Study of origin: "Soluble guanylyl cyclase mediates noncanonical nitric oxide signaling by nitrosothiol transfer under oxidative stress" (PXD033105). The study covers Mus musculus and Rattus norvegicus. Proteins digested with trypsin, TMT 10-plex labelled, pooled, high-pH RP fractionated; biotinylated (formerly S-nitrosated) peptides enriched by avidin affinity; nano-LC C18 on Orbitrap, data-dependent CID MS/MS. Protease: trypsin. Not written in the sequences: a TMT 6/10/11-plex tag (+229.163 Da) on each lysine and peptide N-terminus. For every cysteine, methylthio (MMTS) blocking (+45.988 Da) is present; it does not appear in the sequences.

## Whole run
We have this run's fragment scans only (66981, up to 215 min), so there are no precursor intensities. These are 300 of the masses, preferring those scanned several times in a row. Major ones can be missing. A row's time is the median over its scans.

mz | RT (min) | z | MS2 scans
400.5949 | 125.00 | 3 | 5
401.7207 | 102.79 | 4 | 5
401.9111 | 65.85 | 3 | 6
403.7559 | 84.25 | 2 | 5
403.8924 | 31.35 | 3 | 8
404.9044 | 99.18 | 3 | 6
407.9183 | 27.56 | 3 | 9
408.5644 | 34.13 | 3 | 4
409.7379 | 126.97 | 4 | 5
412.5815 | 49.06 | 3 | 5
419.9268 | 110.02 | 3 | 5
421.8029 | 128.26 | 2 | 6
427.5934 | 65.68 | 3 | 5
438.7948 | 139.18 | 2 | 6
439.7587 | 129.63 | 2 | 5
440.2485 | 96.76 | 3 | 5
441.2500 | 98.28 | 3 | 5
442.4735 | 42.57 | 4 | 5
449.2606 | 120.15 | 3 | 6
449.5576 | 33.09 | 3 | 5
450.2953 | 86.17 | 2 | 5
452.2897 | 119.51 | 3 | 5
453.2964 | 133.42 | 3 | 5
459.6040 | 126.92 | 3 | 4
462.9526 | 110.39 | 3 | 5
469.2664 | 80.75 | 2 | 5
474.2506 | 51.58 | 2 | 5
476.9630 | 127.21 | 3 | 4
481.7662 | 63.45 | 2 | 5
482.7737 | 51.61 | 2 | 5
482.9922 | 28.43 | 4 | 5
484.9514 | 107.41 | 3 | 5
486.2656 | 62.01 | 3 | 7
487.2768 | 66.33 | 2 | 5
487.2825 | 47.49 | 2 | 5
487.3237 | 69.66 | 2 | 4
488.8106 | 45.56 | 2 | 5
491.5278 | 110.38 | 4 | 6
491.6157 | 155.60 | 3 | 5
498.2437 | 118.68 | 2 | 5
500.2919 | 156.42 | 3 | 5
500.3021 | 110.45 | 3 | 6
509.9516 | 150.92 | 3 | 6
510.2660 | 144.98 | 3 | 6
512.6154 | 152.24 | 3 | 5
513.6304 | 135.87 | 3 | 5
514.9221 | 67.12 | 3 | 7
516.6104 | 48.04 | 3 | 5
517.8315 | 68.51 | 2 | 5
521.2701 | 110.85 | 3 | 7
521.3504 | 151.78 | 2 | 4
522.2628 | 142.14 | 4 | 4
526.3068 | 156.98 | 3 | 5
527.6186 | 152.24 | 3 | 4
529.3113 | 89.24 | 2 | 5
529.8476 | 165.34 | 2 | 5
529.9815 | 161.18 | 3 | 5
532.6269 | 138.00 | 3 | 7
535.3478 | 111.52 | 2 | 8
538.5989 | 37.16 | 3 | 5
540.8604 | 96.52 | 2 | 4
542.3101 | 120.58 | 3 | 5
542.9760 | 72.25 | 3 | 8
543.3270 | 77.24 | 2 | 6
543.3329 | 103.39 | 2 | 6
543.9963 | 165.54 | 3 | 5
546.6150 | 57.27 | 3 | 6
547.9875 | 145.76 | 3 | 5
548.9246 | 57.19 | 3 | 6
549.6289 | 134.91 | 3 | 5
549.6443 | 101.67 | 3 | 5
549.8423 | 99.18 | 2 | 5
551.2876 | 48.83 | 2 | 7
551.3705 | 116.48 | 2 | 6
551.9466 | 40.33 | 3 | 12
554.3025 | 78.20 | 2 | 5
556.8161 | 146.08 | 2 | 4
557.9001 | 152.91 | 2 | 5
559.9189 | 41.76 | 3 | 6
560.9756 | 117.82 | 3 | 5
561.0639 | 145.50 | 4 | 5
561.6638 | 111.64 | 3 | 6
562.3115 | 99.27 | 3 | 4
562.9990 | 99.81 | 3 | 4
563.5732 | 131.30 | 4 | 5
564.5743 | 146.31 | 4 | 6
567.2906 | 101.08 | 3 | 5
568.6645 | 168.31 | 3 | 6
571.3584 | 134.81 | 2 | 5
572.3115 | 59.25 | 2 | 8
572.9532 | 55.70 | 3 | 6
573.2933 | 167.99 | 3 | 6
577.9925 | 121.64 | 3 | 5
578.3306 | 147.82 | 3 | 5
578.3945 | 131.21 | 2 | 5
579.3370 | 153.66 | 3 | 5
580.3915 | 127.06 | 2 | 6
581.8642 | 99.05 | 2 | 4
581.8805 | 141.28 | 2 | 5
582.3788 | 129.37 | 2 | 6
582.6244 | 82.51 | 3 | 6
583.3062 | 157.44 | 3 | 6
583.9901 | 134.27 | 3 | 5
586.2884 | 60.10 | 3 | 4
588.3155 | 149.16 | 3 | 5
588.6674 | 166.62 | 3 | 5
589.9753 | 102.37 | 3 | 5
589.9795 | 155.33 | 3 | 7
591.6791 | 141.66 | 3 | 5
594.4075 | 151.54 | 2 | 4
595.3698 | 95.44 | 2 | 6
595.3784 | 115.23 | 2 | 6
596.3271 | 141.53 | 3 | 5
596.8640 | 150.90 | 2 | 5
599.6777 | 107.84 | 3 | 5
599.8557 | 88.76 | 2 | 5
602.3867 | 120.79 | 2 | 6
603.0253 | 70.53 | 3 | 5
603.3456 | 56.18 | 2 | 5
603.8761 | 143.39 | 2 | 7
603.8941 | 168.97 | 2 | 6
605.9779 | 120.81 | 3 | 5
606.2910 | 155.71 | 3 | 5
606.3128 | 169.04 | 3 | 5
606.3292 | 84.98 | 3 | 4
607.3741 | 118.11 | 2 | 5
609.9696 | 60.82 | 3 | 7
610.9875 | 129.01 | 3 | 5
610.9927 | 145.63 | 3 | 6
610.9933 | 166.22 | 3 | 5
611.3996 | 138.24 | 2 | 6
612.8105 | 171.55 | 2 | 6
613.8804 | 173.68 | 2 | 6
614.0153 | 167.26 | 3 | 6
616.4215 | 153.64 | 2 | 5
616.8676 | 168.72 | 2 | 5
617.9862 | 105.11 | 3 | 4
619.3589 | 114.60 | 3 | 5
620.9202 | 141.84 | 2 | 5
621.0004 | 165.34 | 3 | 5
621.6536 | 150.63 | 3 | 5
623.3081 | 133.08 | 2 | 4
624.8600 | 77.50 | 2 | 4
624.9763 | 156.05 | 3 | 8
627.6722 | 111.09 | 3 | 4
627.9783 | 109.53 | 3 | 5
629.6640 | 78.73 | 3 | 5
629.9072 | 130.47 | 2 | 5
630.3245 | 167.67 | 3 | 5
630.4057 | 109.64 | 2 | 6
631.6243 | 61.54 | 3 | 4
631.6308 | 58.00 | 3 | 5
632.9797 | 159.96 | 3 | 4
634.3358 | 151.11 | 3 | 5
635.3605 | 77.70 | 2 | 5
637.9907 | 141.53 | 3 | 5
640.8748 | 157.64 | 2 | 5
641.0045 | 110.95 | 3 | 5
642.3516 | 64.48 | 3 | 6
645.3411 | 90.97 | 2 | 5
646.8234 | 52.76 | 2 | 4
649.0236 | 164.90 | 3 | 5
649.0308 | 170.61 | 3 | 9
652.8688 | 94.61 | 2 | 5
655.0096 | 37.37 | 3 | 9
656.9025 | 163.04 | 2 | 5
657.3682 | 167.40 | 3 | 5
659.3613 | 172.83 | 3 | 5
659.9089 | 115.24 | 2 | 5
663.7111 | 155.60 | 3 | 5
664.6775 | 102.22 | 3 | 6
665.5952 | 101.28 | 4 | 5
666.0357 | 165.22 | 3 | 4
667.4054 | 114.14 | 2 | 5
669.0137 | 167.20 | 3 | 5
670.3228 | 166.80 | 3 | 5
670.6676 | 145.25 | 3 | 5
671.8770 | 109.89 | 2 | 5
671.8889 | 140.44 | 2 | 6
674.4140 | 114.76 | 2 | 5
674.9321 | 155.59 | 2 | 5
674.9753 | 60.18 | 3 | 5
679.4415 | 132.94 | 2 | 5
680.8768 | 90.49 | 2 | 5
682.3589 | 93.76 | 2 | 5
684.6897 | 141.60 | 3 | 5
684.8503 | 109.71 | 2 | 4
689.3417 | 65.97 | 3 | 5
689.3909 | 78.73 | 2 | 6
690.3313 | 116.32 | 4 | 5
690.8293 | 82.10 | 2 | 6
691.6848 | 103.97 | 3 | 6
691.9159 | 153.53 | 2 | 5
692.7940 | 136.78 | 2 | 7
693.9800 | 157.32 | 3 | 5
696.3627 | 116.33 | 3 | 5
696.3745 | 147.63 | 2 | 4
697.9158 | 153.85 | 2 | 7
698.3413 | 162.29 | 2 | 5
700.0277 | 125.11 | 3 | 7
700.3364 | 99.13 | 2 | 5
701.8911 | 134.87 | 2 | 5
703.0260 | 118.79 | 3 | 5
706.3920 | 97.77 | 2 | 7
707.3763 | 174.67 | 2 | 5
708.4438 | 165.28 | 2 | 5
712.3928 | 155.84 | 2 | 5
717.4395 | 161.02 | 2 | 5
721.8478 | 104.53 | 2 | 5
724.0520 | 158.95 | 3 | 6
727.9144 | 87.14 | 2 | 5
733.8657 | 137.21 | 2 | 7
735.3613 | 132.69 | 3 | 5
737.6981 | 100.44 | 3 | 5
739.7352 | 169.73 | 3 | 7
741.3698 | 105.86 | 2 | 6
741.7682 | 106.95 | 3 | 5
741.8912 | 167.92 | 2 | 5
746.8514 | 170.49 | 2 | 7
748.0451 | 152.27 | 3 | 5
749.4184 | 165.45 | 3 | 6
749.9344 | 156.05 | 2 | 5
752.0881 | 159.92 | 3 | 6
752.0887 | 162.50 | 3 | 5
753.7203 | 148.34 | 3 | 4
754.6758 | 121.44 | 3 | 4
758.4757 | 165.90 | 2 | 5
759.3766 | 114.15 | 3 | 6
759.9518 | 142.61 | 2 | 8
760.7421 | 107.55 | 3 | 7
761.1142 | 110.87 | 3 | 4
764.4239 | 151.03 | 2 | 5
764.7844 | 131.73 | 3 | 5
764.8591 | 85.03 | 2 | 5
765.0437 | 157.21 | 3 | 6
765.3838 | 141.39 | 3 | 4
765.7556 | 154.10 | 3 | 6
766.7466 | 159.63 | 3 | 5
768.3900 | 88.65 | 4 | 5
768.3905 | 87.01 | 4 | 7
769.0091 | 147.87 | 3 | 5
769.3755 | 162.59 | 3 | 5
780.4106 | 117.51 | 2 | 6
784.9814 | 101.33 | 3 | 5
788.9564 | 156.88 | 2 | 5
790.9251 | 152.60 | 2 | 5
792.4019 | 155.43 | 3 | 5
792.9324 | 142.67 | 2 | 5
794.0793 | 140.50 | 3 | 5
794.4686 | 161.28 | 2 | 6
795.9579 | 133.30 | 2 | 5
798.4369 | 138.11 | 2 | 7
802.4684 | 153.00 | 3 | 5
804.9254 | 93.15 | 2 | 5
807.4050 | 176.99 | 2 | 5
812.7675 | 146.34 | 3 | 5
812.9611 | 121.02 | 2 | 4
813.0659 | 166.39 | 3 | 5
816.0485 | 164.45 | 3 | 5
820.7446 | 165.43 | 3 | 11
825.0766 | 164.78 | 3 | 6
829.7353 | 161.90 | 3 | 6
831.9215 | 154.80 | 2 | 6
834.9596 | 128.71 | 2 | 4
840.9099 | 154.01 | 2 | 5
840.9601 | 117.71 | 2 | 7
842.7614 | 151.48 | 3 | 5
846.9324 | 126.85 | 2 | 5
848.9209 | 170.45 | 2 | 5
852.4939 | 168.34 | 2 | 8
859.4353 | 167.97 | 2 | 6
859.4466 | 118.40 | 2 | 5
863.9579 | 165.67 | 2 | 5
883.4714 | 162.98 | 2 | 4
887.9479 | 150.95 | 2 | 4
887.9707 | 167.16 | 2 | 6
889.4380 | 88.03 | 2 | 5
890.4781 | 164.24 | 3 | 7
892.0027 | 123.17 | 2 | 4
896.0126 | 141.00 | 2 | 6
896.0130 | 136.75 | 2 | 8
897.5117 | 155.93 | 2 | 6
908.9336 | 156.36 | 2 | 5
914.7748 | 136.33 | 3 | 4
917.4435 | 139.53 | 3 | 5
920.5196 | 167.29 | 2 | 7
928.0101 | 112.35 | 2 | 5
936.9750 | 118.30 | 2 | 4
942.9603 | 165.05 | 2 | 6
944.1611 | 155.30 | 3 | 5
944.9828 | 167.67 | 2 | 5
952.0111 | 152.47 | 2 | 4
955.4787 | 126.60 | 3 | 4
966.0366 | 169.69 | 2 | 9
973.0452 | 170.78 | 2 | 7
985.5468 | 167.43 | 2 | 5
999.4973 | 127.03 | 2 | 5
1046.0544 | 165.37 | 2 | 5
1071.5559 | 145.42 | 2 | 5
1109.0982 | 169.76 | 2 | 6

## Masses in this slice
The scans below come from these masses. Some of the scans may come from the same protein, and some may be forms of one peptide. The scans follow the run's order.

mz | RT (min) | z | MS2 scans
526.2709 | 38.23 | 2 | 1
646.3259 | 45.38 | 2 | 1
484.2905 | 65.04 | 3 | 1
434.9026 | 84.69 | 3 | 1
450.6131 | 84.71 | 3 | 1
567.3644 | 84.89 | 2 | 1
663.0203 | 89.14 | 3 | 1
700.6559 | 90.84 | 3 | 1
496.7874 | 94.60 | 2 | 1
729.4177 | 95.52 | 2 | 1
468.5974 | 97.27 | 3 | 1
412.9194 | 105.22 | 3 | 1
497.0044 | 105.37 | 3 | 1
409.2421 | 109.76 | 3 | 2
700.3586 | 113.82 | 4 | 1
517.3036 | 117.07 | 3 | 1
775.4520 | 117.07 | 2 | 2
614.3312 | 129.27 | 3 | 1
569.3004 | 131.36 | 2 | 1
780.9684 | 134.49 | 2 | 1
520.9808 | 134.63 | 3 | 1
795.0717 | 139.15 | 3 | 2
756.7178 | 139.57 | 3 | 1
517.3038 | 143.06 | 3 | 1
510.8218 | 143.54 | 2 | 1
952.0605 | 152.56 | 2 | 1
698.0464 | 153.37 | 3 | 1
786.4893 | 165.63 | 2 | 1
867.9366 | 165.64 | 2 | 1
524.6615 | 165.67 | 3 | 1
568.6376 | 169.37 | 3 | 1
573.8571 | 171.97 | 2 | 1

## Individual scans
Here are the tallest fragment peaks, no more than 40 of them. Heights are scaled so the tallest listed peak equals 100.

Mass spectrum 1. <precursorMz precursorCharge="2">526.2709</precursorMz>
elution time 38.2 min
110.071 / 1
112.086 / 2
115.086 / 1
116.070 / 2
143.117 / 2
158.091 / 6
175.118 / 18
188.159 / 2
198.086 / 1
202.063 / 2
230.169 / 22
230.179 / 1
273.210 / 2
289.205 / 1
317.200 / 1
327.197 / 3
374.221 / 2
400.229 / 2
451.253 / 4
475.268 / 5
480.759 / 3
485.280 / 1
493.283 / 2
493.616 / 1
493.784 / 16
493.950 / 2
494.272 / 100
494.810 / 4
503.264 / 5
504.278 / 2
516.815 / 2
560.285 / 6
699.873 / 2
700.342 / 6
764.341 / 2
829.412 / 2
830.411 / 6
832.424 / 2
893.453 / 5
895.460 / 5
Peak annotations: 494.272 = prec-CH4SO²⁺; 230.169 = cleaved tag; 175.118 = y_1; 158.091 = y_1-NH3; 560.285 = b_4; 700.342 = b_6-CH4SO; 475.268 = a_3; 503.264 = b_3; 112.086 = imm. R-NH3; 374.221 = b_2; 764.341 = b_6; 289.205 = a_1; 317.200 = b_1; 485.280 = y_5-CH4SO
Match: SGEGM(+15.99)GIR
Estimated confidence: very strong
From: Pyruvate carboxylase, mitochondrial (Pc, P52873, Rattus norvegicus)

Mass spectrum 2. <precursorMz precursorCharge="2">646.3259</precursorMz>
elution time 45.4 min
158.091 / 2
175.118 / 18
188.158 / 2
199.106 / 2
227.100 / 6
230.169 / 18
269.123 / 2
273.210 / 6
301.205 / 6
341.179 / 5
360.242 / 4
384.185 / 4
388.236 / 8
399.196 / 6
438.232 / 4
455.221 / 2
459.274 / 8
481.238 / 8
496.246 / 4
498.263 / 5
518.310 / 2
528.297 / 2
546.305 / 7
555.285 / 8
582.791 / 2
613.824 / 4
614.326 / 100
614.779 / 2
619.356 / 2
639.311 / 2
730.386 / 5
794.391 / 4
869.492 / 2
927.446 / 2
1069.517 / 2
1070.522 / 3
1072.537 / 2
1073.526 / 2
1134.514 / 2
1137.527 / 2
Peak annotations: 614.326 = prec-CH4SO²⁺; 230.169 = cleaved tag; 175.118 = y_1; 481.238 = y_4-NH3; 459.274 = b_3; 388.236 = b_2; 546.305 = b_4; 301.205 = b_1; 273.210 = a_1; 498.263 = y_4; 730.386 = b_6-CH4SO; 360.242 = a_2; 384.185 = y_3-NH3; 794.391 = b_6; 158.091 = y_1-NH3; 927.446 = y_9-CH4SO; 528.297 = b_4-H2O; 518.310 = a_4
Match: ASASTM(+15.99)PPER
Estimated confidence: very strong
From: Mitochondrial antiviral-signaling protein (Mavs, Q66HG9, Rattus norvegicus)

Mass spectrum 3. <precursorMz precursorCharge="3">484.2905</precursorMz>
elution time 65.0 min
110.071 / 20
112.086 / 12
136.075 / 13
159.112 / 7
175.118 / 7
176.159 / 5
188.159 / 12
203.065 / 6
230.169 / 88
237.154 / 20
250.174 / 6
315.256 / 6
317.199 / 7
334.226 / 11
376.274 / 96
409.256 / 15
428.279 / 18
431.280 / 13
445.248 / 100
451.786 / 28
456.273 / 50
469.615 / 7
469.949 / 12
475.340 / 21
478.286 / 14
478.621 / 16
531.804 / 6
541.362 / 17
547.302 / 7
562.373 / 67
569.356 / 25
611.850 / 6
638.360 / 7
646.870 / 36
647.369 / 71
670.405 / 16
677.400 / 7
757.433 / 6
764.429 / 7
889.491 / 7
Peak annotations: 445.248 = b_6²⁺; 376.274 = y_1; 230.169 = cleaved tag; 562.373 = y_3; 456.273 = b_2-NH3; 569.356 = b_3-NH3; 475.340 = y_2; 237.154 = b_2²⁺; 670.405 = b_4-NH3; 478.621 = prec-H2O³⁺ M+1; 478.286 = prec-H2O³⁺; 112.086 = imm. R-NH3; 677.400 = y_4; 889.491 = b_6; 317.199 = b_1; 764.429 = y_5; 757.433 = b_5-NH3; 203.065 = SD internal
Match: SRLTSDSVK
Estimated confidence: very strong
From: Pyruvate carboxylase, mitochondrial (Pc, P52873, Rattus norvegicus)

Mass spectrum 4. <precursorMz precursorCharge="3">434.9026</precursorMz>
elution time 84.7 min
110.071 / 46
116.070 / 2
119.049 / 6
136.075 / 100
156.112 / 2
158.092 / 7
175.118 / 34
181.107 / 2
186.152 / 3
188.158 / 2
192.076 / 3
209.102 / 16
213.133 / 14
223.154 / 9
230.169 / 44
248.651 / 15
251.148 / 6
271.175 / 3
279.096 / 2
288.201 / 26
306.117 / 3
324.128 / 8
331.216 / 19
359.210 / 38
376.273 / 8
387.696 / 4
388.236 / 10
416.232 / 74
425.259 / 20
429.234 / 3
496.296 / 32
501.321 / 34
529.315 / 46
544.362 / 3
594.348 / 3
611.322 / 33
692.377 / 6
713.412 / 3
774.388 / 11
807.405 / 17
Peak annotations: 136.075 = imm. Y; 416.232 = b_2; 110.071 = imm. H; 529.315 = b_3; 230.169 = cleaved tag; 359.210 = b_1; 501.321 = a_3; 175.118 = y_1; 611.322 = y_5; 496.296 = y_4; 288.201 = y_2; 425.259 = y_3; 331.216 = a_1; 807.405 = b_5; 209.102 = AH internal; 248.651 = y_4²⁺; 213.133 = y_3²⁺; 774.388 = y_6; 388.236 = a_2; 223.154 = HI-CO internal; 324.128 = DAH internal; 158.092 = y_1-NH3; 251.148 = HI internal; 692.377 = b_4; 387.696 = y_6²⁺; 271.175 = y_2-NH3; 181.107 = AH-CO internal; 279.096 = YD internal
Match: EGIYDAHIR
Estimated confidence: very strong
From: H(+)/Cl(-) exchange transporter 5 (Clcn5, P51796, Rattus norvegicus)

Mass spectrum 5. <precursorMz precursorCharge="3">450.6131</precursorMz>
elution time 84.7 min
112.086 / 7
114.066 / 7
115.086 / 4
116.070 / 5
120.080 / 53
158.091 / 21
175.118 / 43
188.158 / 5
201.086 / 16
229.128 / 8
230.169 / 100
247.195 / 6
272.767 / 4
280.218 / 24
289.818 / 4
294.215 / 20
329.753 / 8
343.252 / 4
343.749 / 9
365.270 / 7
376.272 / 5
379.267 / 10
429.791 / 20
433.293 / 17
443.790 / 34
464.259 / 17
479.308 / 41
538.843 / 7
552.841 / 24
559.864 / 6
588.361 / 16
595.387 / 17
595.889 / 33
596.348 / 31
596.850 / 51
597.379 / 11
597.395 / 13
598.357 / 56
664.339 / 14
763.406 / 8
Peak annotations: 230.169 = cleaved tag; 120.080 = imm. F; 175.118 = y_1; 479.308 = b_5²⁺; 443.790 = b_4²⁺; 552.841 = b_6²⁺; 158.091 = y_1-NH3; 294.215 = b_1²⁺; 464.259 = y_4; 201.086 = AE internal; 588.361 = b_7²⁺; 664.339 = y_6; 379.267 = b_3²⁺; 343.749 = b_2²⁺; 229.128 = y_2-NH3; 763.406 = y_7; 112.086 = imm. R-NH3
Match: KVAEAFAR
Estimated confidence: very strong
From: Glycerol-3-phosphate dehydrogenase [NAD(+)], cytoplasmic (Gpd1, O35077, Rattus norvegicus)

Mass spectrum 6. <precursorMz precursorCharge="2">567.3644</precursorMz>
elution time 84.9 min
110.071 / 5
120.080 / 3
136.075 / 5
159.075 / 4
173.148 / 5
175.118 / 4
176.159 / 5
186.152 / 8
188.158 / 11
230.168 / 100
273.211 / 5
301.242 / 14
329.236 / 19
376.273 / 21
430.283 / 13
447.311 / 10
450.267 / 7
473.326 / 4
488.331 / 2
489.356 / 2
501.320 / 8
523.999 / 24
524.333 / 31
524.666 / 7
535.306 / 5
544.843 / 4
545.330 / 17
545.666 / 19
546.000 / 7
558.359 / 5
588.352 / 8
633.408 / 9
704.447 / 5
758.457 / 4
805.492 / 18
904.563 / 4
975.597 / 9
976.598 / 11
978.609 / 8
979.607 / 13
Peak annotations: 230.168 = cleaved tag; 376.273 = y_1; 329.236 = b_1; 805.492 = y_6; 301.242 = a_1; 430.283 = b_2; 447.311 = y_2; 633.408 = y_4; 588.352 = b_4; 501.320 = b_3; 704.447 = y_5; 558.359 = prec-H2O²⁺; 758.457 = b_6; 473.326 = a_3
Match: VTASVAK
Estimated confidence: very strong
From: Mitochondrial antiviral-signaling protein (Mavs, Q66HG9, Rattus norvegicus)

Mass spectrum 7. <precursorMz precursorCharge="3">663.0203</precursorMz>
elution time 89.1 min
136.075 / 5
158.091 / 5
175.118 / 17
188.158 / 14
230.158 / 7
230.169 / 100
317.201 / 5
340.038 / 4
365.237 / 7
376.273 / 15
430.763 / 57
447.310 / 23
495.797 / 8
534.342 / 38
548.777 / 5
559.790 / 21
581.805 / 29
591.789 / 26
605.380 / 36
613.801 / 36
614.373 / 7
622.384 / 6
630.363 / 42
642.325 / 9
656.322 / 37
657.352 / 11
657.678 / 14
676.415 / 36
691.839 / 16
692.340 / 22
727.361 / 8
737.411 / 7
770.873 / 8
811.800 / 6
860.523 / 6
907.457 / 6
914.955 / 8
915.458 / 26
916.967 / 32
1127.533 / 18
Peak annotations: 230.169 = cleaved tag; 430.763 = b_4²⁺; 534.342 = y_3; 656.322 = b_8²⁺; 676.415 = y_5; 605.380 = y_4; 447.310 = y_2; 692.340 = b_9²⁺ M+1; 1127.533 = y_9; 691.839 = b_9²⁺; 376.273 = y_1; 727.361 = b_10²⁺; 770.873 = b_11²⁺; 860.523 = b_4; 548.777 = b_6²⁺; 317.201 = b_1
Match: SKADSCSQAASAK
Estimated confidence: very strong
From: Splicing factor, arginine/serine-rich 19 (Scaf1, Q63624, Rattus norvegicus)

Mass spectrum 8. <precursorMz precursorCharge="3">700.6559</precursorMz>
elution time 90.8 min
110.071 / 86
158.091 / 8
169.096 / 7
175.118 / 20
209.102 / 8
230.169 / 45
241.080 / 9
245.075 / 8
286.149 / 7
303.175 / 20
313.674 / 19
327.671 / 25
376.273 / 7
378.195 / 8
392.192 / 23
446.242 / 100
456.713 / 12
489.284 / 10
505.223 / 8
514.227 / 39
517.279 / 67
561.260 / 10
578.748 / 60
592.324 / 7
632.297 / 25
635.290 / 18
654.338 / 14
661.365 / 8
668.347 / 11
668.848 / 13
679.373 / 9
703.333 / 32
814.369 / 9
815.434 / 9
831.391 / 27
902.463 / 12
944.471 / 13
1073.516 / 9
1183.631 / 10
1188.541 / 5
Peak annotations: 446.242 = b_2; 110.071 = imm. H; 517.279 = b_3; 578.748 = b_8²⁺; 230.169 = cleaved tag; 514.227 = b_7²⁺; 703.333 = y_6; 831.391 = y_7; 632.297 = y_5; 327.671 = b_4²⁺; 392.192 = b_5²⁺; 175.118 = y_1; 303.175 = y_2; 635.290 = b_9²⁺; 654.338 = b_4; 944.471 = y_8; 456.713 = b_6²⁺; 561.260 = y_4; 489.284 = a_3; 814.369 = y_7-NH3; 1073.516 = y_9; 209.102 = AH internal; 245.075 = ED internal; 158.091 = y_1-NH3; 505.223 = b_7-H2O²⁺; 286.149 = y_2-NH3; 1188.541 = y_10
Match: TDAHEEDELQAAEEQR
Estimated confidence: very strong
From: Coiled-coil domain-containing protein 93 (Ccdc93, Q5BJT7, Rattus norvegicus)

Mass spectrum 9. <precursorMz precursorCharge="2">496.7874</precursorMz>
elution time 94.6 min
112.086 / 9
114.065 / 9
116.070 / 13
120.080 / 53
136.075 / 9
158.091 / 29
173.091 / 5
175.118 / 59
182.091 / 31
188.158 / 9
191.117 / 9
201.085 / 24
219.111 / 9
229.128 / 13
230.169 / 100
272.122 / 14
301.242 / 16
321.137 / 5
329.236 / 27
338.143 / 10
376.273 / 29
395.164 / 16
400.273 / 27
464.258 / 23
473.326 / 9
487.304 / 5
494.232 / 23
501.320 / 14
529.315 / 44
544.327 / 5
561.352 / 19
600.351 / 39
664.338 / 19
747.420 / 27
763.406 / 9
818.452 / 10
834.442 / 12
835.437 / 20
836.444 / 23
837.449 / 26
Against scan 5, the neutral mass is about 357.26 Da lighter. Recurring here: scan 5's y_1, y_4 and y_6.
Peak annotations: 230.169 = cleaved tag; 175.118 = y_1; 120.080 = imm. F; 529.315 = b_3; 600.351 = b_4; 158.091 = y_1-NH3; 400.273 = b_2; 747.420 = b_5; 329.236 = b_1; 201.085 = AE internal; 464.258 = y_4; 664.338 = y_6; 301.242 = a_1; 501.320 = a_3; 272.122 = AEA internal; 229.128 = y_2-NH3; 818.452 = b_6; 219.111 = AF internal; 191.117 = AF-CO internal; 112.086 = imm. R-NH3; 173.091 = AE-CO internal
Match: VAEAFAR
Estimated confidence: very strong
From: Glycerol-3-phosphate dehydrogenase [NAD(+)], cytoplasmic (Gpd1, O35077, Rattus norvegicus) (or a close relative)

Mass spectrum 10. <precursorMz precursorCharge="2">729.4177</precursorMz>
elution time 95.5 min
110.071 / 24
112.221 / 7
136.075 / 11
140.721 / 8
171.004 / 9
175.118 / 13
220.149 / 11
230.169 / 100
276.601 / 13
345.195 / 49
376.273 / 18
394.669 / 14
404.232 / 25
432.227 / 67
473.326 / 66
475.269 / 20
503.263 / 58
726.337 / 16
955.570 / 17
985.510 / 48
Peak annotations: 230.169 = cleaved tag; 432.227 = b_2; 473.326 = y_2; 503.263 = b_3; 345.195 = b_1; 985.510 = b_9; 404.232 = a_2; 475.269 = a_3; 376.273 = y_1; 955.570 = y_8
Match: DSAPGSGALPK
Estimated confidence: very strong
From: Splicing factor, arginine/serine-rich 19 (Scaf1, Q63624, Rattus norvegicus)

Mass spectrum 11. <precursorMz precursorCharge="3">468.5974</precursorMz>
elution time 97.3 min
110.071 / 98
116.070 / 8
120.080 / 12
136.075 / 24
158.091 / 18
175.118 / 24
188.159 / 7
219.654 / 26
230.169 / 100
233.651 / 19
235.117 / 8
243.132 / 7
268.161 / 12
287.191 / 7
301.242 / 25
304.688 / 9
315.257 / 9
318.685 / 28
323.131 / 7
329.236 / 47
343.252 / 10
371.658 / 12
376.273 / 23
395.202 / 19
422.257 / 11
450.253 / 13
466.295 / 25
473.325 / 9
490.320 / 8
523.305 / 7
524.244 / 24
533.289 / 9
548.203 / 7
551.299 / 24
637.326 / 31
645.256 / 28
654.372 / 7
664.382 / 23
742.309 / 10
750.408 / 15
Peak annotations: 230.169 = cleaved tag; 110.071 = imm. H; 329.236 = b_1; 637.326 = y_5; 318.685 = b_4-H2O²⁺; 466.295 = b_2; 301.242 = a_1; 136.075 = imm. Y; 175.118 = y_1; 524.244 = y_4; 395.202 = y_3; 233.651 = b_2²⁺; 158.091 = y_1-NH3; 750.408 = y_6; 268.161 = b_3-H2O²⁺; 654.372 = b_4; 243.132 = LE internal
Match: VHSTLLEYGR
Estimated confidence: very strong
From: Coiled-coil domain-containing protein 93 (Ccdc93, Q5BJT7, Rattus norvegicus)
Likely interfering peptide: GYTLPPHCSR (3+, m/z 469.23): 450.253 = b_2; 548.203 = y_4; 551.299 = b_3; 645.256 = y_5; 664.382 = b_4; 742.309 = y_6

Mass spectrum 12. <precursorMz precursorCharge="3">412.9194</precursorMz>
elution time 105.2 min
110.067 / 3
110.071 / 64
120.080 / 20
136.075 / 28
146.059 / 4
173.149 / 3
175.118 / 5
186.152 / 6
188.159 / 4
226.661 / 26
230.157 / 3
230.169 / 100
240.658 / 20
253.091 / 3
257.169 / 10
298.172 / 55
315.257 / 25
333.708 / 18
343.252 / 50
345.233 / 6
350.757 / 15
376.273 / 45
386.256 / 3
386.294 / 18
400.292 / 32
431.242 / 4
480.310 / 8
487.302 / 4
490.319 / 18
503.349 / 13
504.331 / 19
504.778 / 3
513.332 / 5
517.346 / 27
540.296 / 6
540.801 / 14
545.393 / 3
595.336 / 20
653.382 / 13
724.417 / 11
Peak annotations: -
Match: no peptide assigned

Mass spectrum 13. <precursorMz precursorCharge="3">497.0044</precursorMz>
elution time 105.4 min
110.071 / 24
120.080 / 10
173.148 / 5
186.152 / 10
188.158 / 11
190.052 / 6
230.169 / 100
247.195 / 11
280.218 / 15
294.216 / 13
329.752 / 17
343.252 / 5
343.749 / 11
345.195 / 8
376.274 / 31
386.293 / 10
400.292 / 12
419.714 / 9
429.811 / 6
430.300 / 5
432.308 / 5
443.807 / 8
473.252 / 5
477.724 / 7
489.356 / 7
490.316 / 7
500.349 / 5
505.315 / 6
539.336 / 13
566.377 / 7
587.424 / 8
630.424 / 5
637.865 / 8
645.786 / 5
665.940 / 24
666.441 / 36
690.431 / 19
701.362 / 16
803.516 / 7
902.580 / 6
Peak annotations: 230.169 = cleaved tag; 376.274 = y_1; 690.431 = y_4; 294.216 = b_1²⁺; 400.292 = b_3²⁺; 343.749 = b_2²⁺; 587.424 = b_1; 443.807 = b_4²⁺; 490.316 = y_2; 803.516 = y_5; 902.580 = y_6; 500.349 = b_5²⁺
Match: KVISLNK
Estimated confidence: very strong
From: Coiled-coil domain-containing protein 93 (Ccdc93, Q5BJT7, Rattus norvegicus)

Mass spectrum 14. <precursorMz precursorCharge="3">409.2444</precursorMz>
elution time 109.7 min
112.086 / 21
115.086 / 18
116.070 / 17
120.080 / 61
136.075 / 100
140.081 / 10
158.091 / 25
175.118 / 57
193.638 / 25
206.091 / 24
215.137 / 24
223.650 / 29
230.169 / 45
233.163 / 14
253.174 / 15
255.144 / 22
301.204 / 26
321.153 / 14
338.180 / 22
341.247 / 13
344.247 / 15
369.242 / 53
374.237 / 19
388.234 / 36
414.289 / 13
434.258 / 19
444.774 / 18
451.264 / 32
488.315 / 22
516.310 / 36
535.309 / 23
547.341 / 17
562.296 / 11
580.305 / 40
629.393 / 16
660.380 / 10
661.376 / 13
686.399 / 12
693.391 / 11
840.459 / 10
Peak annotations: 136.075 = imm. Y; 120.080 = imm. F; 175.118 = y_1; 230.169 = cleaved tag; 580.305 = y_4; 388.234 = b_4²⁺; 516.310 = b_2-NH3; 451.264 = y_3; 193.638 = b_1²⁺; 158.091 = y_1-NH3; 338.180 = y_2; 112.086 = imm. R-NH3; 444.774 = b_5²⁺; 629.393 = b_3-NH3; 321.153 = y_2-NH3; 693.391 = y_5; 562.296 = y_4-H2O; 840.459 = y_6
Match: RFIELYR
Estimated confidence: very strong
From: Coiled-coil domain-containing protein 93 (Ccdc93, Q5BJT7, Rattus norvegicus)

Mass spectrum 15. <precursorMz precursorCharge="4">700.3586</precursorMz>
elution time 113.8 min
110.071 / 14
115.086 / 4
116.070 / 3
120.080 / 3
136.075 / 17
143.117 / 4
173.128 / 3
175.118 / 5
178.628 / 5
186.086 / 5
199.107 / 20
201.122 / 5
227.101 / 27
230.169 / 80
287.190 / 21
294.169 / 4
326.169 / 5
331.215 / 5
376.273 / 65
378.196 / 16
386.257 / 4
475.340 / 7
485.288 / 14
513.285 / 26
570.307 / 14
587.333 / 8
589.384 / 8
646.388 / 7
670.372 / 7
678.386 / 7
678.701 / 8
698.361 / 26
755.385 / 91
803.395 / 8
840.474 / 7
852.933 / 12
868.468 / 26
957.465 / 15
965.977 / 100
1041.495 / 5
Peak annotations: 965.977 = y_14²⁺; 755.385 = b_6; 230.169 = cleaved tag; 376.273 = y_1; 227.101 = PE internal; 698.361 = b_5; 868.468 = b_7; 513.285 = b_3; 287.190 = b_1; 199.107 = PE-CO internal; 957.465 = y_14-NH3²⁺; 570.307 = b_4; 485.288 = a_3; 852.933 = y_12²⁺; 803.395 = y_11²⁺; 589.384 = y_3; 840.474 = a_7; 475.340 = y_2; 670.372 = a_5; 186.086 = GQ internal; 1041.495 = b_17²⁺; 326.169 = PEV internal
Match: GPEGQGLPEVETREDEEQNVK
Estimated confidence: very strong
From: Coiled-coil domain-containing protein 93 (Ccdc93, Q5BJT7, Rattus norvegicus)

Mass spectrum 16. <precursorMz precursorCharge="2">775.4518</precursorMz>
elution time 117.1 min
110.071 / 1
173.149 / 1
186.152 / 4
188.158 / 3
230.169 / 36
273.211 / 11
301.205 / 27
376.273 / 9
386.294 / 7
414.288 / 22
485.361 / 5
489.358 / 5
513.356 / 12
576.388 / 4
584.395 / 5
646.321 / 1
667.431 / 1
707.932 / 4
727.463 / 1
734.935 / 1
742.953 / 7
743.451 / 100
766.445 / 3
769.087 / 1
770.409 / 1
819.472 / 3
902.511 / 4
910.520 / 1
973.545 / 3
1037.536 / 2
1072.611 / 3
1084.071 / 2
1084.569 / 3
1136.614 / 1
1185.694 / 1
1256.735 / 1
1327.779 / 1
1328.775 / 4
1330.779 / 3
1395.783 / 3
Peak annotations: 743.451 = prec-CH4SO²⁺; 230.169 = cleaved tag; 301.205 = b_1; 414.288 = b_2; 513.356 = b_3; 273.211 = a_1; 376.273 = y_1; 386.294 = a_2; 485.361 = a_3; 584.395 = b_4; 489.358 = y_2; 576.388 = y_3; 902.511 = y_6-CH4SO; 973.545 = y_7-CH4SO; 819.472 = y_5; 766.445 = prec-H2O²⁺; 1072.611 = y_8-CH4SO; 1037.536 = y_7; 667.431 = b_5-CH4SO; 1185.694 = y_9-CH4SO; 1136.614 = y_8
Match: ALVAM(+15.99)NESLK
Estimated confidence: very strong
From: Coiled-coil domain-containing protein 93 (Ccdc93, Q5BJT7, Rattus norvegicus)

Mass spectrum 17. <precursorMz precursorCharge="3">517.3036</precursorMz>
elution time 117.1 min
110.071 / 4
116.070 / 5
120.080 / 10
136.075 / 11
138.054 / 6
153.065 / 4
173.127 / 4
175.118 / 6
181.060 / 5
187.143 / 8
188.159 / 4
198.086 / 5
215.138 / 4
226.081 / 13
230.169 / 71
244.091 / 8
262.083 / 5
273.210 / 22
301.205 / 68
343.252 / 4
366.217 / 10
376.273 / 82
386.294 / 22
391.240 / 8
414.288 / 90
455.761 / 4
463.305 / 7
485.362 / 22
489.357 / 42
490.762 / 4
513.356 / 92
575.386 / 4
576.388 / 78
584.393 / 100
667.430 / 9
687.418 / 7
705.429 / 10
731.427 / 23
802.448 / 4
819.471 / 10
Same neutral mass as scan 16, in a different charge state and at about the same time. Recurring here: scan 16's b_1, b_2, b_3, b_4, y_1, y_2, y_3 and y_5.
Peak annotations: 584.393 = b_4; 513.356 = b_3; 414.288 = b_2; 376.273 = y_1; 576.388 = y_3; 230.169 = cleaved tag; 301.205 = b_1; 489.357 = y_2; 731.427 = b_5; 485.362 = a_3; 386.294 = a_2; 273.210 = a_1; 226.081 = NE-H2O internal; 819.471 = y_5; 705.429 = y_4; 667.430 = b_5-CH4SO; 244.091 = NE internal; 687.418 = y_4-H2O; 262.083 = M(+15.99)N internal; 802.448 = y_5-NH3
Match: ALVAM(+15.99)NESLK
Estimated confidence: very strong
From: Coiled-coil domain-containing protein 93 (Ccdc93, Q5BJT7, Rattus norvegicus)

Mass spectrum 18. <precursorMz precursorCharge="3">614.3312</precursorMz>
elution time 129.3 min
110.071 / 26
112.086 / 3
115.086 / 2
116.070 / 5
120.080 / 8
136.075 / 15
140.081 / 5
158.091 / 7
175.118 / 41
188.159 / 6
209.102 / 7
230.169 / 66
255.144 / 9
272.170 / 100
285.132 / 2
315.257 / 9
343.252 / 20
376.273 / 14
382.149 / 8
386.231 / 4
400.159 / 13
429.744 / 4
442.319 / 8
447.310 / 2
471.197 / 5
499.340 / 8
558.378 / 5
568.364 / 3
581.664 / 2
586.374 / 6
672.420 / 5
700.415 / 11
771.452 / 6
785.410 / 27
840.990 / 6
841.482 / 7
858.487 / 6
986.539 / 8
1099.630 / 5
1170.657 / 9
Peak annotations: 272.170 = y_2; 230.169 = cleaved tag; 175.118 = y_1; 785.410 = b_13²⁺; 110.071 = imm. H; 343.252 = b_1; 400.159 = HFD internal; 700.415 = b_5; 315.257 = a_1; 1170.657 = b_10; 255.144 = y_2-NH3; 442.319 = b_2; 986.539 = b_8; 499.340 = b_3; 120.080 = imm. F; 209.102 = AH internal; 158.091 = y_1-NH3; 586.374 = b_4; 771.452 = b_6; 858.487 = b_7; 1099.630 = b_9; 471.197 = AHFD internal; 672.420 = a_5; 558.378 = a_4; 112.086 = imm. R-NH3; 568.364 = b_4-H2O; 285.132 = HF internal
Match: IVGSNASQLAHFDPR
Estimated confidence: very strong
From: Glycerol-3-phosphate dehydrogenase [NAD(+)], cytoplasmic (Gpd1, O35077, Rattus norvegicus)

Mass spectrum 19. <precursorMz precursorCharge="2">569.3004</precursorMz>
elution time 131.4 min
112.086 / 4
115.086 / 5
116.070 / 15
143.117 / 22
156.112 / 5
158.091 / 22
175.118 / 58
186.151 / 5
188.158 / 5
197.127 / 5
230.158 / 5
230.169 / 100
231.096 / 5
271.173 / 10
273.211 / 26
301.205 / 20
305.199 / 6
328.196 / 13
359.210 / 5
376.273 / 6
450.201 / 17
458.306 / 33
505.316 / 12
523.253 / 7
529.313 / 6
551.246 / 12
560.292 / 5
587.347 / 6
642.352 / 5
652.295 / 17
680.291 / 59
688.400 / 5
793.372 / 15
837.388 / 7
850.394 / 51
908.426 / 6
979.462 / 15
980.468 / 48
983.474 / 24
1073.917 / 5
Peak annotations: 230.169 = cleaved tag; 680.291 = b_4; 175.118 = y_1; 850.394 = b_6; 458.306 = y_4; 273.211 = a_1; 158.091 = y_1-NH3; 301.205 = b_1; 652.295 = a_4; 450.201 = b_2; 793.372 = b_5; 328.196 = y_3-NH3; 551.246 = b_3; 271.173 = y_2-NH3; 523.253 = a_3; 837.388 = y_7; 587.347 = y_5; 688.400 = y_6; 231.096 = TE internal; 560.292 = prec-H2O²⁺; 112.086 = imm. R-NH3
Match: ACTELGIR
Estimated confidence: very strong
From: Pyruvate carboxylase, mitochondrial (Pc, P52873, Rattus norvegicus)

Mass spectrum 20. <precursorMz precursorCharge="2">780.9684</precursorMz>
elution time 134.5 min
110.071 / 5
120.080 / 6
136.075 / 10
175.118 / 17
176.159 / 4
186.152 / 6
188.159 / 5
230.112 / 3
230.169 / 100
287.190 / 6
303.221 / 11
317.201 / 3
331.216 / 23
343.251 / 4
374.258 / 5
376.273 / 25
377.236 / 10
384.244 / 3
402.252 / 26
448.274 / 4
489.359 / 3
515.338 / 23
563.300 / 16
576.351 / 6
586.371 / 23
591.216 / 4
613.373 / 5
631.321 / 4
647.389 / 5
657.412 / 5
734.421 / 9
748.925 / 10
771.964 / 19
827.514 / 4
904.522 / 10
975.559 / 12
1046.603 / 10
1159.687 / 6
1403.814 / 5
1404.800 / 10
Peak annotations: 230.169 = cleaved tag; 402.252 = b_2; 376.273 = y_1; 586.371 = b_4; 331.216 = b_1; 515.338 = b_3; 771.964 = prec-H2O²⁺; 975.559 = y_8; 303.221 = a_1; 1046.603 = y_9; 904.522 = y_7; 734.421 = y_5; 576.351 = y_3; 1159.687 = y_10; 647.389 = y_4; 657.412 = b_5; 374.258 = a_2; 827.514 = b_7; 384.244 = b_2-H2O; 230.112 = SAA internal
Match: TALAAGLSAAEK
Estimated confidence: very strong
From: Coiled-coil domain-containing protein 93 (Ccdc93, Q5BJT7, Rattus norvegicus)

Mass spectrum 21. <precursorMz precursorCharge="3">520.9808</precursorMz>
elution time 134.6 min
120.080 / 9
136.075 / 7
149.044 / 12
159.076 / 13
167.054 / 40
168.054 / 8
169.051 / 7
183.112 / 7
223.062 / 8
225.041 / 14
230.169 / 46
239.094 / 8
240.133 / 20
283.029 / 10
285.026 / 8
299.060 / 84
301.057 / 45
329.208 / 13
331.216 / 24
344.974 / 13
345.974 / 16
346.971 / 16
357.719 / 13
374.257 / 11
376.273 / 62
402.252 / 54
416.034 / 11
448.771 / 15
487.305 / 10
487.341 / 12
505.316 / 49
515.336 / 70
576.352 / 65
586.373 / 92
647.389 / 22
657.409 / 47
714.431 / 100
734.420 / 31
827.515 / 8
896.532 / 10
The same neutral mass as scan 20, in a different charge state and at about the same time. Recurring here: scan 20's b_3, b_4, b_5, b_7, y_1, y_3, y_4 and y_5.
Peak annotations: 714.431 = b_6; 586.373 = b_4; 515.336 = b_3; 576.352 = y_3; 376.273 = y_1; 402.252 = b_2; 505.316 = y_2; 657.409 = b_5; 230.169 = cleaved tag; 734.420 = y_5; 331.216 = b_1; 647.389 = y_4; 159.076 = SA internal; 487.341 = a_3; 374.257 = a_2; 487.305 = y_2-H2O; 896.532 = b_8-H2O; 827.515 = b_7
Match: TALAAGLSAAEK
Estimated confidence: very strong
From: Coiled-coil domain-containing protein 93 (Ccdc93, Q5BJT7, Rattus norvegicus)

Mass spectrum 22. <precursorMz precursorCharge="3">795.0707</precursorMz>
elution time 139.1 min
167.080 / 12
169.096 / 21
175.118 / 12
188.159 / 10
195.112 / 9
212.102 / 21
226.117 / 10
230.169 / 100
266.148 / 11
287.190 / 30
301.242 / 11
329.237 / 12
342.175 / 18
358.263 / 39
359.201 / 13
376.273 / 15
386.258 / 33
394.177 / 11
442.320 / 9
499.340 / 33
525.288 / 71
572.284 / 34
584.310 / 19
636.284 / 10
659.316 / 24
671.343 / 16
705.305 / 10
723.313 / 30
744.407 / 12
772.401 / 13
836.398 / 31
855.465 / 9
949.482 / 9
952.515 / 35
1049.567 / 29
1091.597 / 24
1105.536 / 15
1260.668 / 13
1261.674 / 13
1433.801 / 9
Peak annotations: 230.169 = cleaved tag; 525.288 = y_10²⁺; 952.515 = y_9; 572.284 = b_4-CH4SO; 836.398 = b_6; 723.313 = b_5; 1049.567 = y_10; 659.316 = b_5-CH4SO; 584.310 = y_5; 342.175 = y_3-NH3; 671.343 = y_6; 1105.536 = b_9-H2O; 772.401 = b_6-CH4SO; 1261.674 = y_12 M+1; 359.201 = y_3; 1260.668 = y_12; 175.118 = y_1; 266.148 = PPA internal; 636.284 = b_4; 705.305 = b_5-H2O; 949.482 = b_7; 855.465 = y_8
Match: M(+15.99)SGDSLISSPNPPALSPQPSR
Estimated confidence: very strong
From: Mitochondrial antiviral-signaling protein (Mavs, Q66HG9, Rattus norvegicus)

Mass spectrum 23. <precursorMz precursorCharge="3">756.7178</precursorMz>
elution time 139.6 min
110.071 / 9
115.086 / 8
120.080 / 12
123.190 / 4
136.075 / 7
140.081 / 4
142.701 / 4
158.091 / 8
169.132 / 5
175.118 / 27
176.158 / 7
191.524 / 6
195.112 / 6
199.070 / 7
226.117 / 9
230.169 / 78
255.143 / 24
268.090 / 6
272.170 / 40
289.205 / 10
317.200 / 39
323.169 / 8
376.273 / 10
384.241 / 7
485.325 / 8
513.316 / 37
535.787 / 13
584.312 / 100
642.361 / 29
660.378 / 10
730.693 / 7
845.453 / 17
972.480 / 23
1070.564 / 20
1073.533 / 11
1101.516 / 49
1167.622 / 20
Peak annotations: 584.312 = y_11²⁺; 230.169 = cleaved tag; 1101.516 = b_8; 272.170 = y_2; 317.200 = b_1; 513.316 = b_3; 642.361 = b_4; 175.118 = y_1; 255.143 = y_2-NH3; 972.480 = b_7; 1070.564 = y_10; 1167.622 = y_11; 845.453 = y_8; 535.787 = y_10²⁺; 120.080 = imm. F; 289.205 = a_1; 660.378 = y_6; 226.117 = PQ internal; 323.169 = PPQ internal; 485.325 = a_3; 158.091 = y_1-NH3; 195.112 = PP internal
Match: SPVENSEEPPQANFGAIPR
Estimated confidence: very strong
From: Mitochondrial antiviral-signaling protein (Mavs, Q66HG9, Rattus norvegicus)

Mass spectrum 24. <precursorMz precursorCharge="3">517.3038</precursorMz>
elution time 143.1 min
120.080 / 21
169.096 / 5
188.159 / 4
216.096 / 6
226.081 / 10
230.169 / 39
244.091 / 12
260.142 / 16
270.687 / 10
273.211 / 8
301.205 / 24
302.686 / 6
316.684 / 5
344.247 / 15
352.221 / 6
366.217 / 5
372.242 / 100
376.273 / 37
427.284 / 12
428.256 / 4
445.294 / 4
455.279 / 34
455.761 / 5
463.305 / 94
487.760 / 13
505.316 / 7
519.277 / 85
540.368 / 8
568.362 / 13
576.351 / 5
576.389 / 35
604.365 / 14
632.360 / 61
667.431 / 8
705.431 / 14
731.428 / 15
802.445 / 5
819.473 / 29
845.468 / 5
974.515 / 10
Same neutral mass as scan 16, at another charge, but 26 min later. Recurring here: that scan's b_1, y_1, y_3 and y_5.
Peak annotations: 519.277 = y_7²⁺; 230.169 = cleaved tag; 376.273 = y_1; 576.389 = y_3; 819.473 = y_5; 301.205 = b_1; 731.428 = b_5; 705.431 = y_4; 974.515 = b_7; 667.431 = b_5-CH4SO; 273.211 = a_1; 802.445 = y_5-NH3; 845.468 = b_6
Match: ALVAM(+15.99)NESLK
Estimated confidence: strong
Other contenders: ALVAM(+15.99)NELSK [very weak]
Two adjacent residues could be the other way round.
From: Coiled-coil domain-containing protein 93 (Ccdc93, Q5BJT7, Rattus norvegicus)

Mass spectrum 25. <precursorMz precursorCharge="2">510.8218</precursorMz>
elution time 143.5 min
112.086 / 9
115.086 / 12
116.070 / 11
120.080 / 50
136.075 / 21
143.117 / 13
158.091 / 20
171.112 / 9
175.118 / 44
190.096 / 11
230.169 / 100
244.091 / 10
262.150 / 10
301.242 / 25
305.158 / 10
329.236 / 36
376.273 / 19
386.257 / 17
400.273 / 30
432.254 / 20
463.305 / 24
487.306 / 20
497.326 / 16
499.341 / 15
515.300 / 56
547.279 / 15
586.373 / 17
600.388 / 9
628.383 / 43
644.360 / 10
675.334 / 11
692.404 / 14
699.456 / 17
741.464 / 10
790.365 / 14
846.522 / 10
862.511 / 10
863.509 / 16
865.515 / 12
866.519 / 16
Peak annotations: 230.169 = cleaved tag; 120.080 = imm. F; 175.118 = y_1; 329.236 = b_1; 400.273 = b_2; 301.242 = a_1; 158.091 = y_1-NH3; 699.456 = b_5; 586.373 = b_4; 499.341 = b_3; 692.404 = y_6; 846.522 = b_6; 305.158 = y_2-NH3; 112.086 = imm. R-NH3
Match: VAVSLFR
Estimated confidence: very strong
From: Splicing factor, arginine/serine-rich 19 (Scaf1, Q63624, Rattus norvegicus)

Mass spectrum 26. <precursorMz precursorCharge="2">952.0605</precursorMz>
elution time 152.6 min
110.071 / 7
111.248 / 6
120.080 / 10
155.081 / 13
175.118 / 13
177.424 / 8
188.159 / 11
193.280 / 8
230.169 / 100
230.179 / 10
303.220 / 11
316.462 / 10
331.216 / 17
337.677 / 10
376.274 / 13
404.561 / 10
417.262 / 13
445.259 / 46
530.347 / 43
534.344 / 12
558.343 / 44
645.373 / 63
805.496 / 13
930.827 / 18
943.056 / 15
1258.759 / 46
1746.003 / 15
Peak annotations: 230.169 = cleaved tag; 645.373 = b_4; 445.259 = b_2; 1258.759 = y_11; 558.343 = b_3; 530.347 = a_3; 331.216 = b_1; 943.056 = prec-H2O²⁺; 417.262 = a_2; 155.081 = PG internal; 805.496 = y_6; 376.274 = y_1; 534.344 = y_3; 303.220 = a_1
Match: TNLSPGVTVSALSAK
Estimated confidence: very strong
From: Mitochondrial antiviral-signaling protein (Mavs, Q66HG9, Rattus norvegicus)

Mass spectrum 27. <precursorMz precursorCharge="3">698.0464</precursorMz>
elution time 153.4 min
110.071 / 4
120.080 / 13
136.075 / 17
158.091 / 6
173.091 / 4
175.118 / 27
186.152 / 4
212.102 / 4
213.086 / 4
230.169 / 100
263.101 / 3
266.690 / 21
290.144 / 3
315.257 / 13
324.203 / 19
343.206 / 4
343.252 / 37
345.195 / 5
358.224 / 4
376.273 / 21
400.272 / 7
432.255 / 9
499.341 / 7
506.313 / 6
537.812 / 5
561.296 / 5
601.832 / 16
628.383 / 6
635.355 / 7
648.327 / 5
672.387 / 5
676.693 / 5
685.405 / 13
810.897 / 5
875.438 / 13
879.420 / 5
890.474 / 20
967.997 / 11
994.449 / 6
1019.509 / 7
Peak annotations: 230.169 = cleaved tag; 343.252 = b_1; 266.690 = y_2²⁺; 376.273 = y_1; 890.474 = b_6; 324.203 = y_3²⁺; 601.832 = y_8²⁺; 875.438 = y_13²⁺; 315.257 = a_1; 120.080 = imm. F; 499.341 = b_3; 400.272 = b_2; 1019.509 = b_7; 628.383 = b_4; 213.086 = PD internal; 263.101 = FD internal
Match: LGVEFDEITPDDRK
Estimated confidence: very strong
From: Fatty acid-binding protein, adipocyte (Fabp4, P70623, Rattus norvegicus)

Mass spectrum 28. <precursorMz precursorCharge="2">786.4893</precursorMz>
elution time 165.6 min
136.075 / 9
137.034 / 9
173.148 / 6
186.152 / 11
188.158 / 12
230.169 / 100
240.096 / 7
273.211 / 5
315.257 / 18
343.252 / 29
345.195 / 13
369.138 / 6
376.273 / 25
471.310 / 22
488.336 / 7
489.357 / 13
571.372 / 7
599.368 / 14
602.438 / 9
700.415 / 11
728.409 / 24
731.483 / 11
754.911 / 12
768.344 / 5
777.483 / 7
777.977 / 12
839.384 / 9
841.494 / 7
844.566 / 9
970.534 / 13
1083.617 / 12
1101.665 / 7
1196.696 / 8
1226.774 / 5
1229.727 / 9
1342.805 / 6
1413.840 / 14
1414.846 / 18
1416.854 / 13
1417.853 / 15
Peak annotations: 230.169 = cleaved tag; 343.252 = b_1; 376.273 = y_1; 728.409 = b_4; 471.310 = b_2; 315.257 = a_1; 599.368 = b_3; 970.534 = b_6; 489.357 = y_2; 777.977 = prec-NH3²⁺; 1083.617 = b_7; 700.415 = a_4; 731.483 = y_4; 602.438 = y_3; 844.566 = y_5; 1229.727 = y_8; 1196.696 = b_8; 1101.665 = y_7; 571.372 = a_3; 841.494 = b_5; 777.483 = prec-H2O²⁺
Match: LQQEIEILK
Estimated confidence: very strong
From: Coiled-coil domain-containing protein 93 (Ccdc93, Q5BJT7, Rattus norvegicus)

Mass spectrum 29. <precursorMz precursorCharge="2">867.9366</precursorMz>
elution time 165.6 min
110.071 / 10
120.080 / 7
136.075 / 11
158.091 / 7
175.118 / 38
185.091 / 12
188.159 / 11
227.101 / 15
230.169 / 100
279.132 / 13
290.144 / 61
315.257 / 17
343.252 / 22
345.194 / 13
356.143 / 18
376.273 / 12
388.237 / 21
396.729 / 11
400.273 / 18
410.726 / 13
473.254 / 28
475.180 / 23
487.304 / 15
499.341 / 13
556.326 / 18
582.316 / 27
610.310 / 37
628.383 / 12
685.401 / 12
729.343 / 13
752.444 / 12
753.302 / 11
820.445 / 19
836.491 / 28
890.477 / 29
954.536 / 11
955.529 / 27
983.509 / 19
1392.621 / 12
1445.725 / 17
Compared with scan 27, the neutral mass is about 357.26 Da lighter. Shared peaks include scan 27's b_1, b_2, b_3, b_4 and b_6.
Peak annotations: 230.169 = cleaved tag; 290.144 = y_2; 175.118 = y_1; 890.477 = b_6; 343.252 = b_1; 400.273 = b_2; 315.257 = a_1; 1445.725 = b_11; 499.341 = b_3; 628.383 = b_4; 1392.621 = y_12; 120.080 = imm. F; 158.091 = y_1-NH3
Match: LGVEFDEITPDDR
Estimated confidence: very strong
From: Fatty acid-binding protein, adipocyte (Fabp4, P70623, Rattus norvegicus)
Likely interfering peptide: DAGHPLYPFNDPY (2+, m/z 867.92): 279.132 = y_2; 473.254 = b_3; 610.310 = b_4; 820.445 = b_6; 983.509 = b_7

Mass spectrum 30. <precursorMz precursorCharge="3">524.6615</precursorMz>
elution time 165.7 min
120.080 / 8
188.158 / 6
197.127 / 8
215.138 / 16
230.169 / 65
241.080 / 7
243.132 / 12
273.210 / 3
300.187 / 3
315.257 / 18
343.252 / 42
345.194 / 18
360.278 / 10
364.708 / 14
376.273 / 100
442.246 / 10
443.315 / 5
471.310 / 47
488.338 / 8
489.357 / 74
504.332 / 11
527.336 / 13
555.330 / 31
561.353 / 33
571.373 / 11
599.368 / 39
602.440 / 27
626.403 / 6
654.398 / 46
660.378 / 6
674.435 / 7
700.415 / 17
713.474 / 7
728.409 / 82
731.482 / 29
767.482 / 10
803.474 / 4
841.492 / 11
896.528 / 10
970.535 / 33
Same neutral mass as scan 28, at another charge and at about the same time. Recurring here: that scan's b_3, b_4, b_5, b_6, y_1, y_2, y_3 and y_4.
Peak annotations: 376.273 = y_1; 728.409 = b_4; 489.357 = y_2; 230.169 = cleaved tag; 471.310 = b_2; 343.252 = b_1; 599.368 = b_3; 970.535 = b_6; 731.482 = y_4; 602.440 = y_3; 315.257 = a_1; 700.415 = a_4; 215.138 = EI-CO internal; 243.132 = EI internal; 841.492 = b_5; 571.373 = a_3; 713.474 = y_4-H2O; 443.315 = a_2
Match: LQQEIEILK
Estimated confidence: very strong
From: Coiled-coil domain-containing protein 93 (Ccdc93, Q5BJT7, Rattus norvegicus)

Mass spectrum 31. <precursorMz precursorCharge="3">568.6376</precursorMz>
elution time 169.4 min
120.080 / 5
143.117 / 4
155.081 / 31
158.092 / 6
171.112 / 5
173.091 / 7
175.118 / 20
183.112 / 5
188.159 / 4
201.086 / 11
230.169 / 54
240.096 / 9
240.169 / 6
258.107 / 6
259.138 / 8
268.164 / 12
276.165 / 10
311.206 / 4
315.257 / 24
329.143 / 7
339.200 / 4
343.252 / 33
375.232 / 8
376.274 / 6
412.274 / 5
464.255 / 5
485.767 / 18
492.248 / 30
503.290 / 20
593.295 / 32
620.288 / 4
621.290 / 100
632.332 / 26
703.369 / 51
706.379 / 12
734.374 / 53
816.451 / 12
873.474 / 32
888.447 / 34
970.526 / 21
Peak annotations: 621.290 = b_3; 230.169 = cleaved tag; 734.374 = b_4; 703.369 = y_6; 888.447 = b_6; 343.252 = b_1; 873.474 = y_8; 593.295 = a_3; 155.081 = PG internal; 492.248 = b_2; 632.332 = y_5; 315.257 = a_1; 970.526 = y_9; 503.290 = y_4; 175.118 = y_1; 485.767 = y_9²⁺; 268.164 = LPG internal; 706.379 = a_4; 816.451 = y_7; 201.086 = AE internal; 276.165 = y_2; 240.096 = EQ-H2O internal; 375.232 = y_3; 259.138 = y_2-NH3; 329.143 = AEQ internal; 173.091 = AE-CO internal; 258.107 = EQ internal; 158.092 = y_1-NH3; 171.112 = GL internal; 464.255 = a_2; 143.117 = GL-CO internal; 339.200 = PGLA internal
Match: ICELPGLAEQVTR
Estimated confidence: very strong
From: Mitochondrial antiviral-signaling protein (Mavs, Q66HG9, Rattus norvegicus)

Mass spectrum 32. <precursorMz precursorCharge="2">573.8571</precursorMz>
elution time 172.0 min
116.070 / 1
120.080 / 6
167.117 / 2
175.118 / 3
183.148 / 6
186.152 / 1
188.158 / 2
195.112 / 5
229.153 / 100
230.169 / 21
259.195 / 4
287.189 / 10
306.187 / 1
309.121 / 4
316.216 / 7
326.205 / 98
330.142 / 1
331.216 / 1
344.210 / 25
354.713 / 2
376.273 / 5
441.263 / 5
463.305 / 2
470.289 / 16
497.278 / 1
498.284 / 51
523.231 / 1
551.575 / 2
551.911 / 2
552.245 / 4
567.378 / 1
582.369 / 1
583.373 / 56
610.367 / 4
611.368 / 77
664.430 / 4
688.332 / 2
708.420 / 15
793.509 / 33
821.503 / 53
Peak annotations: 229.153 = y_2; 326.205 = y_3; 611.368 = b_5; 583.373 = a_5; 821.503 = b_7; 498.284 = b_4; 793.509 = a_7; 344.210 = b_2; 230.169 = cleaved tag; 470.289 = a_4; 708.420 = b_6; 287.189 = b_1; 316.216 = a_2; 195.112 = PP internal; 441.263 = b_3; 259.195 = a_1; 167.117 = PP-CO internal
Match: GGPGLPLPPL
Estimated confidence: very strong
From: Splicing factor, arginine/serine-rich 19 (Scaf1, Q63624, Rattus norvegicus)

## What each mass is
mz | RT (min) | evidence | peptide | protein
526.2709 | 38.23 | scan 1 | SGEGM(+15.99)GIR | Pc
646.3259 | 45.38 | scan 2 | ASASTM(+15.99)PPER | Mavs
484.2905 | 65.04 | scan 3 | SRLTSDSVK | Pc
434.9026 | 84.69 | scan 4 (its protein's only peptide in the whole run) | EGIYDAHIR | Clcn5 (rests on one peptide)
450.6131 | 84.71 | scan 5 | KVAEAFAR | Gpd1
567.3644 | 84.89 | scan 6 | VTASVAK | Mavs
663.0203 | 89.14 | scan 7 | SKADSCSQAASAK | Scaf1
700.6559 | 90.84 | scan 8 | TDAHEEDELQAAEEQR | Ccdc93
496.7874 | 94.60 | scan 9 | VAEAFAR | Gpd1 (or a close relative)
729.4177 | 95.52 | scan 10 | DSAPGSGALPK | Scaf1
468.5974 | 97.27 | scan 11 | VHSTLLEYGR | Ccdc93
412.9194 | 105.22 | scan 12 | unknown | -
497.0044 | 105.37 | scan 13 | KVISLNK | Ccdc93
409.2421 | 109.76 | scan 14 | RFIELYR | Ccdc93
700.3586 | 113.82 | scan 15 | GPEGQGLPEVETREDEEQNVK | Ccdc93
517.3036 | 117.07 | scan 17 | ALVAM(+15.99)NESLK | Ccdc93
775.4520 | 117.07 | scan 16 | ALVAM(+15.99)NESLK | Ccdc93
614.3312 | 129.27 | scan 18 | IVGSNASQLAHFDPR | Gpd1
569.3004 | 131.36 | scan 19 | ACTELGIR | Pc
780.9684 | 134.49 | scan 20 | TALAAGLSAAEK | Ccdc93
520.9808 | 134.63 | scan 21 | TALAAGLSAAEK | Ccdc93
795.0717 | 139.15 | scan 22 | M(+15.99)SGDSLISSPNPPALSPQPSR | Mavs
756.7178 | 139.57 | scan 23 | SPVENSEEPPQANFGAIPR | Mavs
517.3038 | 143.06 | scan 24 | ALVAM(+15.99)NESLK | Ccdc93
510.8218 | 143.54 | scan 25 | VAVSLFR | Scaf1
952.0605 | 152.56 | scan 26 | TNLSPGVTVSALSAK | Mavs
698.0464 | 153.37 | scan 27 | LGVEFDEITPDDRK | Fabp4
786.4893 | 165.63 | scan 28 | LQQEIEILK | Ccdc93
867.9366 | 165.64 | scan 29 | LGVEFDEITPDDR | Fabp4
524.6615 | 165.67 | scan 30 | LQQEIEILK | Ccdc93
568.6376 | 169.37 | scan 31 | ICELPGLAEQVTR | Mavs
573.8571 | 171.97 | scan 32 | GGPGLPLPPL | Scaf1

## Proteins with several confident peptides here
- Scans 1, 3 and 19: 3 peptides of Pyruvate carboxylase, mitochondrial (Pc, P52873, Rattus norvegicus). These scans cover residues 55-62, 289-297 and 399-406 of its 1178 residues.
- Scans 2, 6, 22, 23, 26 and 31: 6 peptides of Mitochondrial antiviral-signaling protein (Mavs, Q66HG9, Rattus norvegicus). These scans cover residues 78-90, 152-191, 235-249 and 343-359 of its 507 residues.
- Scans 5, 9 and 18: 3 peptides of Glycerol-3-phosphate dehydrogenase [NAD(+)], cytoplasmic (Gpd1, O35077, Rattus norvegicus). These scans cover residues 21-35 and 272-279 of its 349 residues. 1 of the peptides could also come from a close relative.
- Scans 7, 10, 25 and 32: 4 peptides of Splicing factor, arginine/serine-rich 19 (Scaf1, Q63624, Rattus norvegicus). These scans cover residues 400-406, 751-761, 894-906 and 1249-1258 of its 1258 residues.
- Scans 8, 11, 13, 14, 15, 16, 17, 20, 21, 24, 28 and 30: 8 peptides of Coiled-coil domain-containing protein 93 (Ccdc93, Q5BJT7, Rattus norvegicus). These scans cover residues 6-26, 198-207, 225-252, 318-324, 388-397, 414-422 and 498-504 of its 629 residues.
- Scans 27 and 29: 2 peptides of Fatty acid-binding protein, adipocyte (Fabp4, P70623, Rattus norvegicus). These scans cover residues 67-80 of its 132 residues.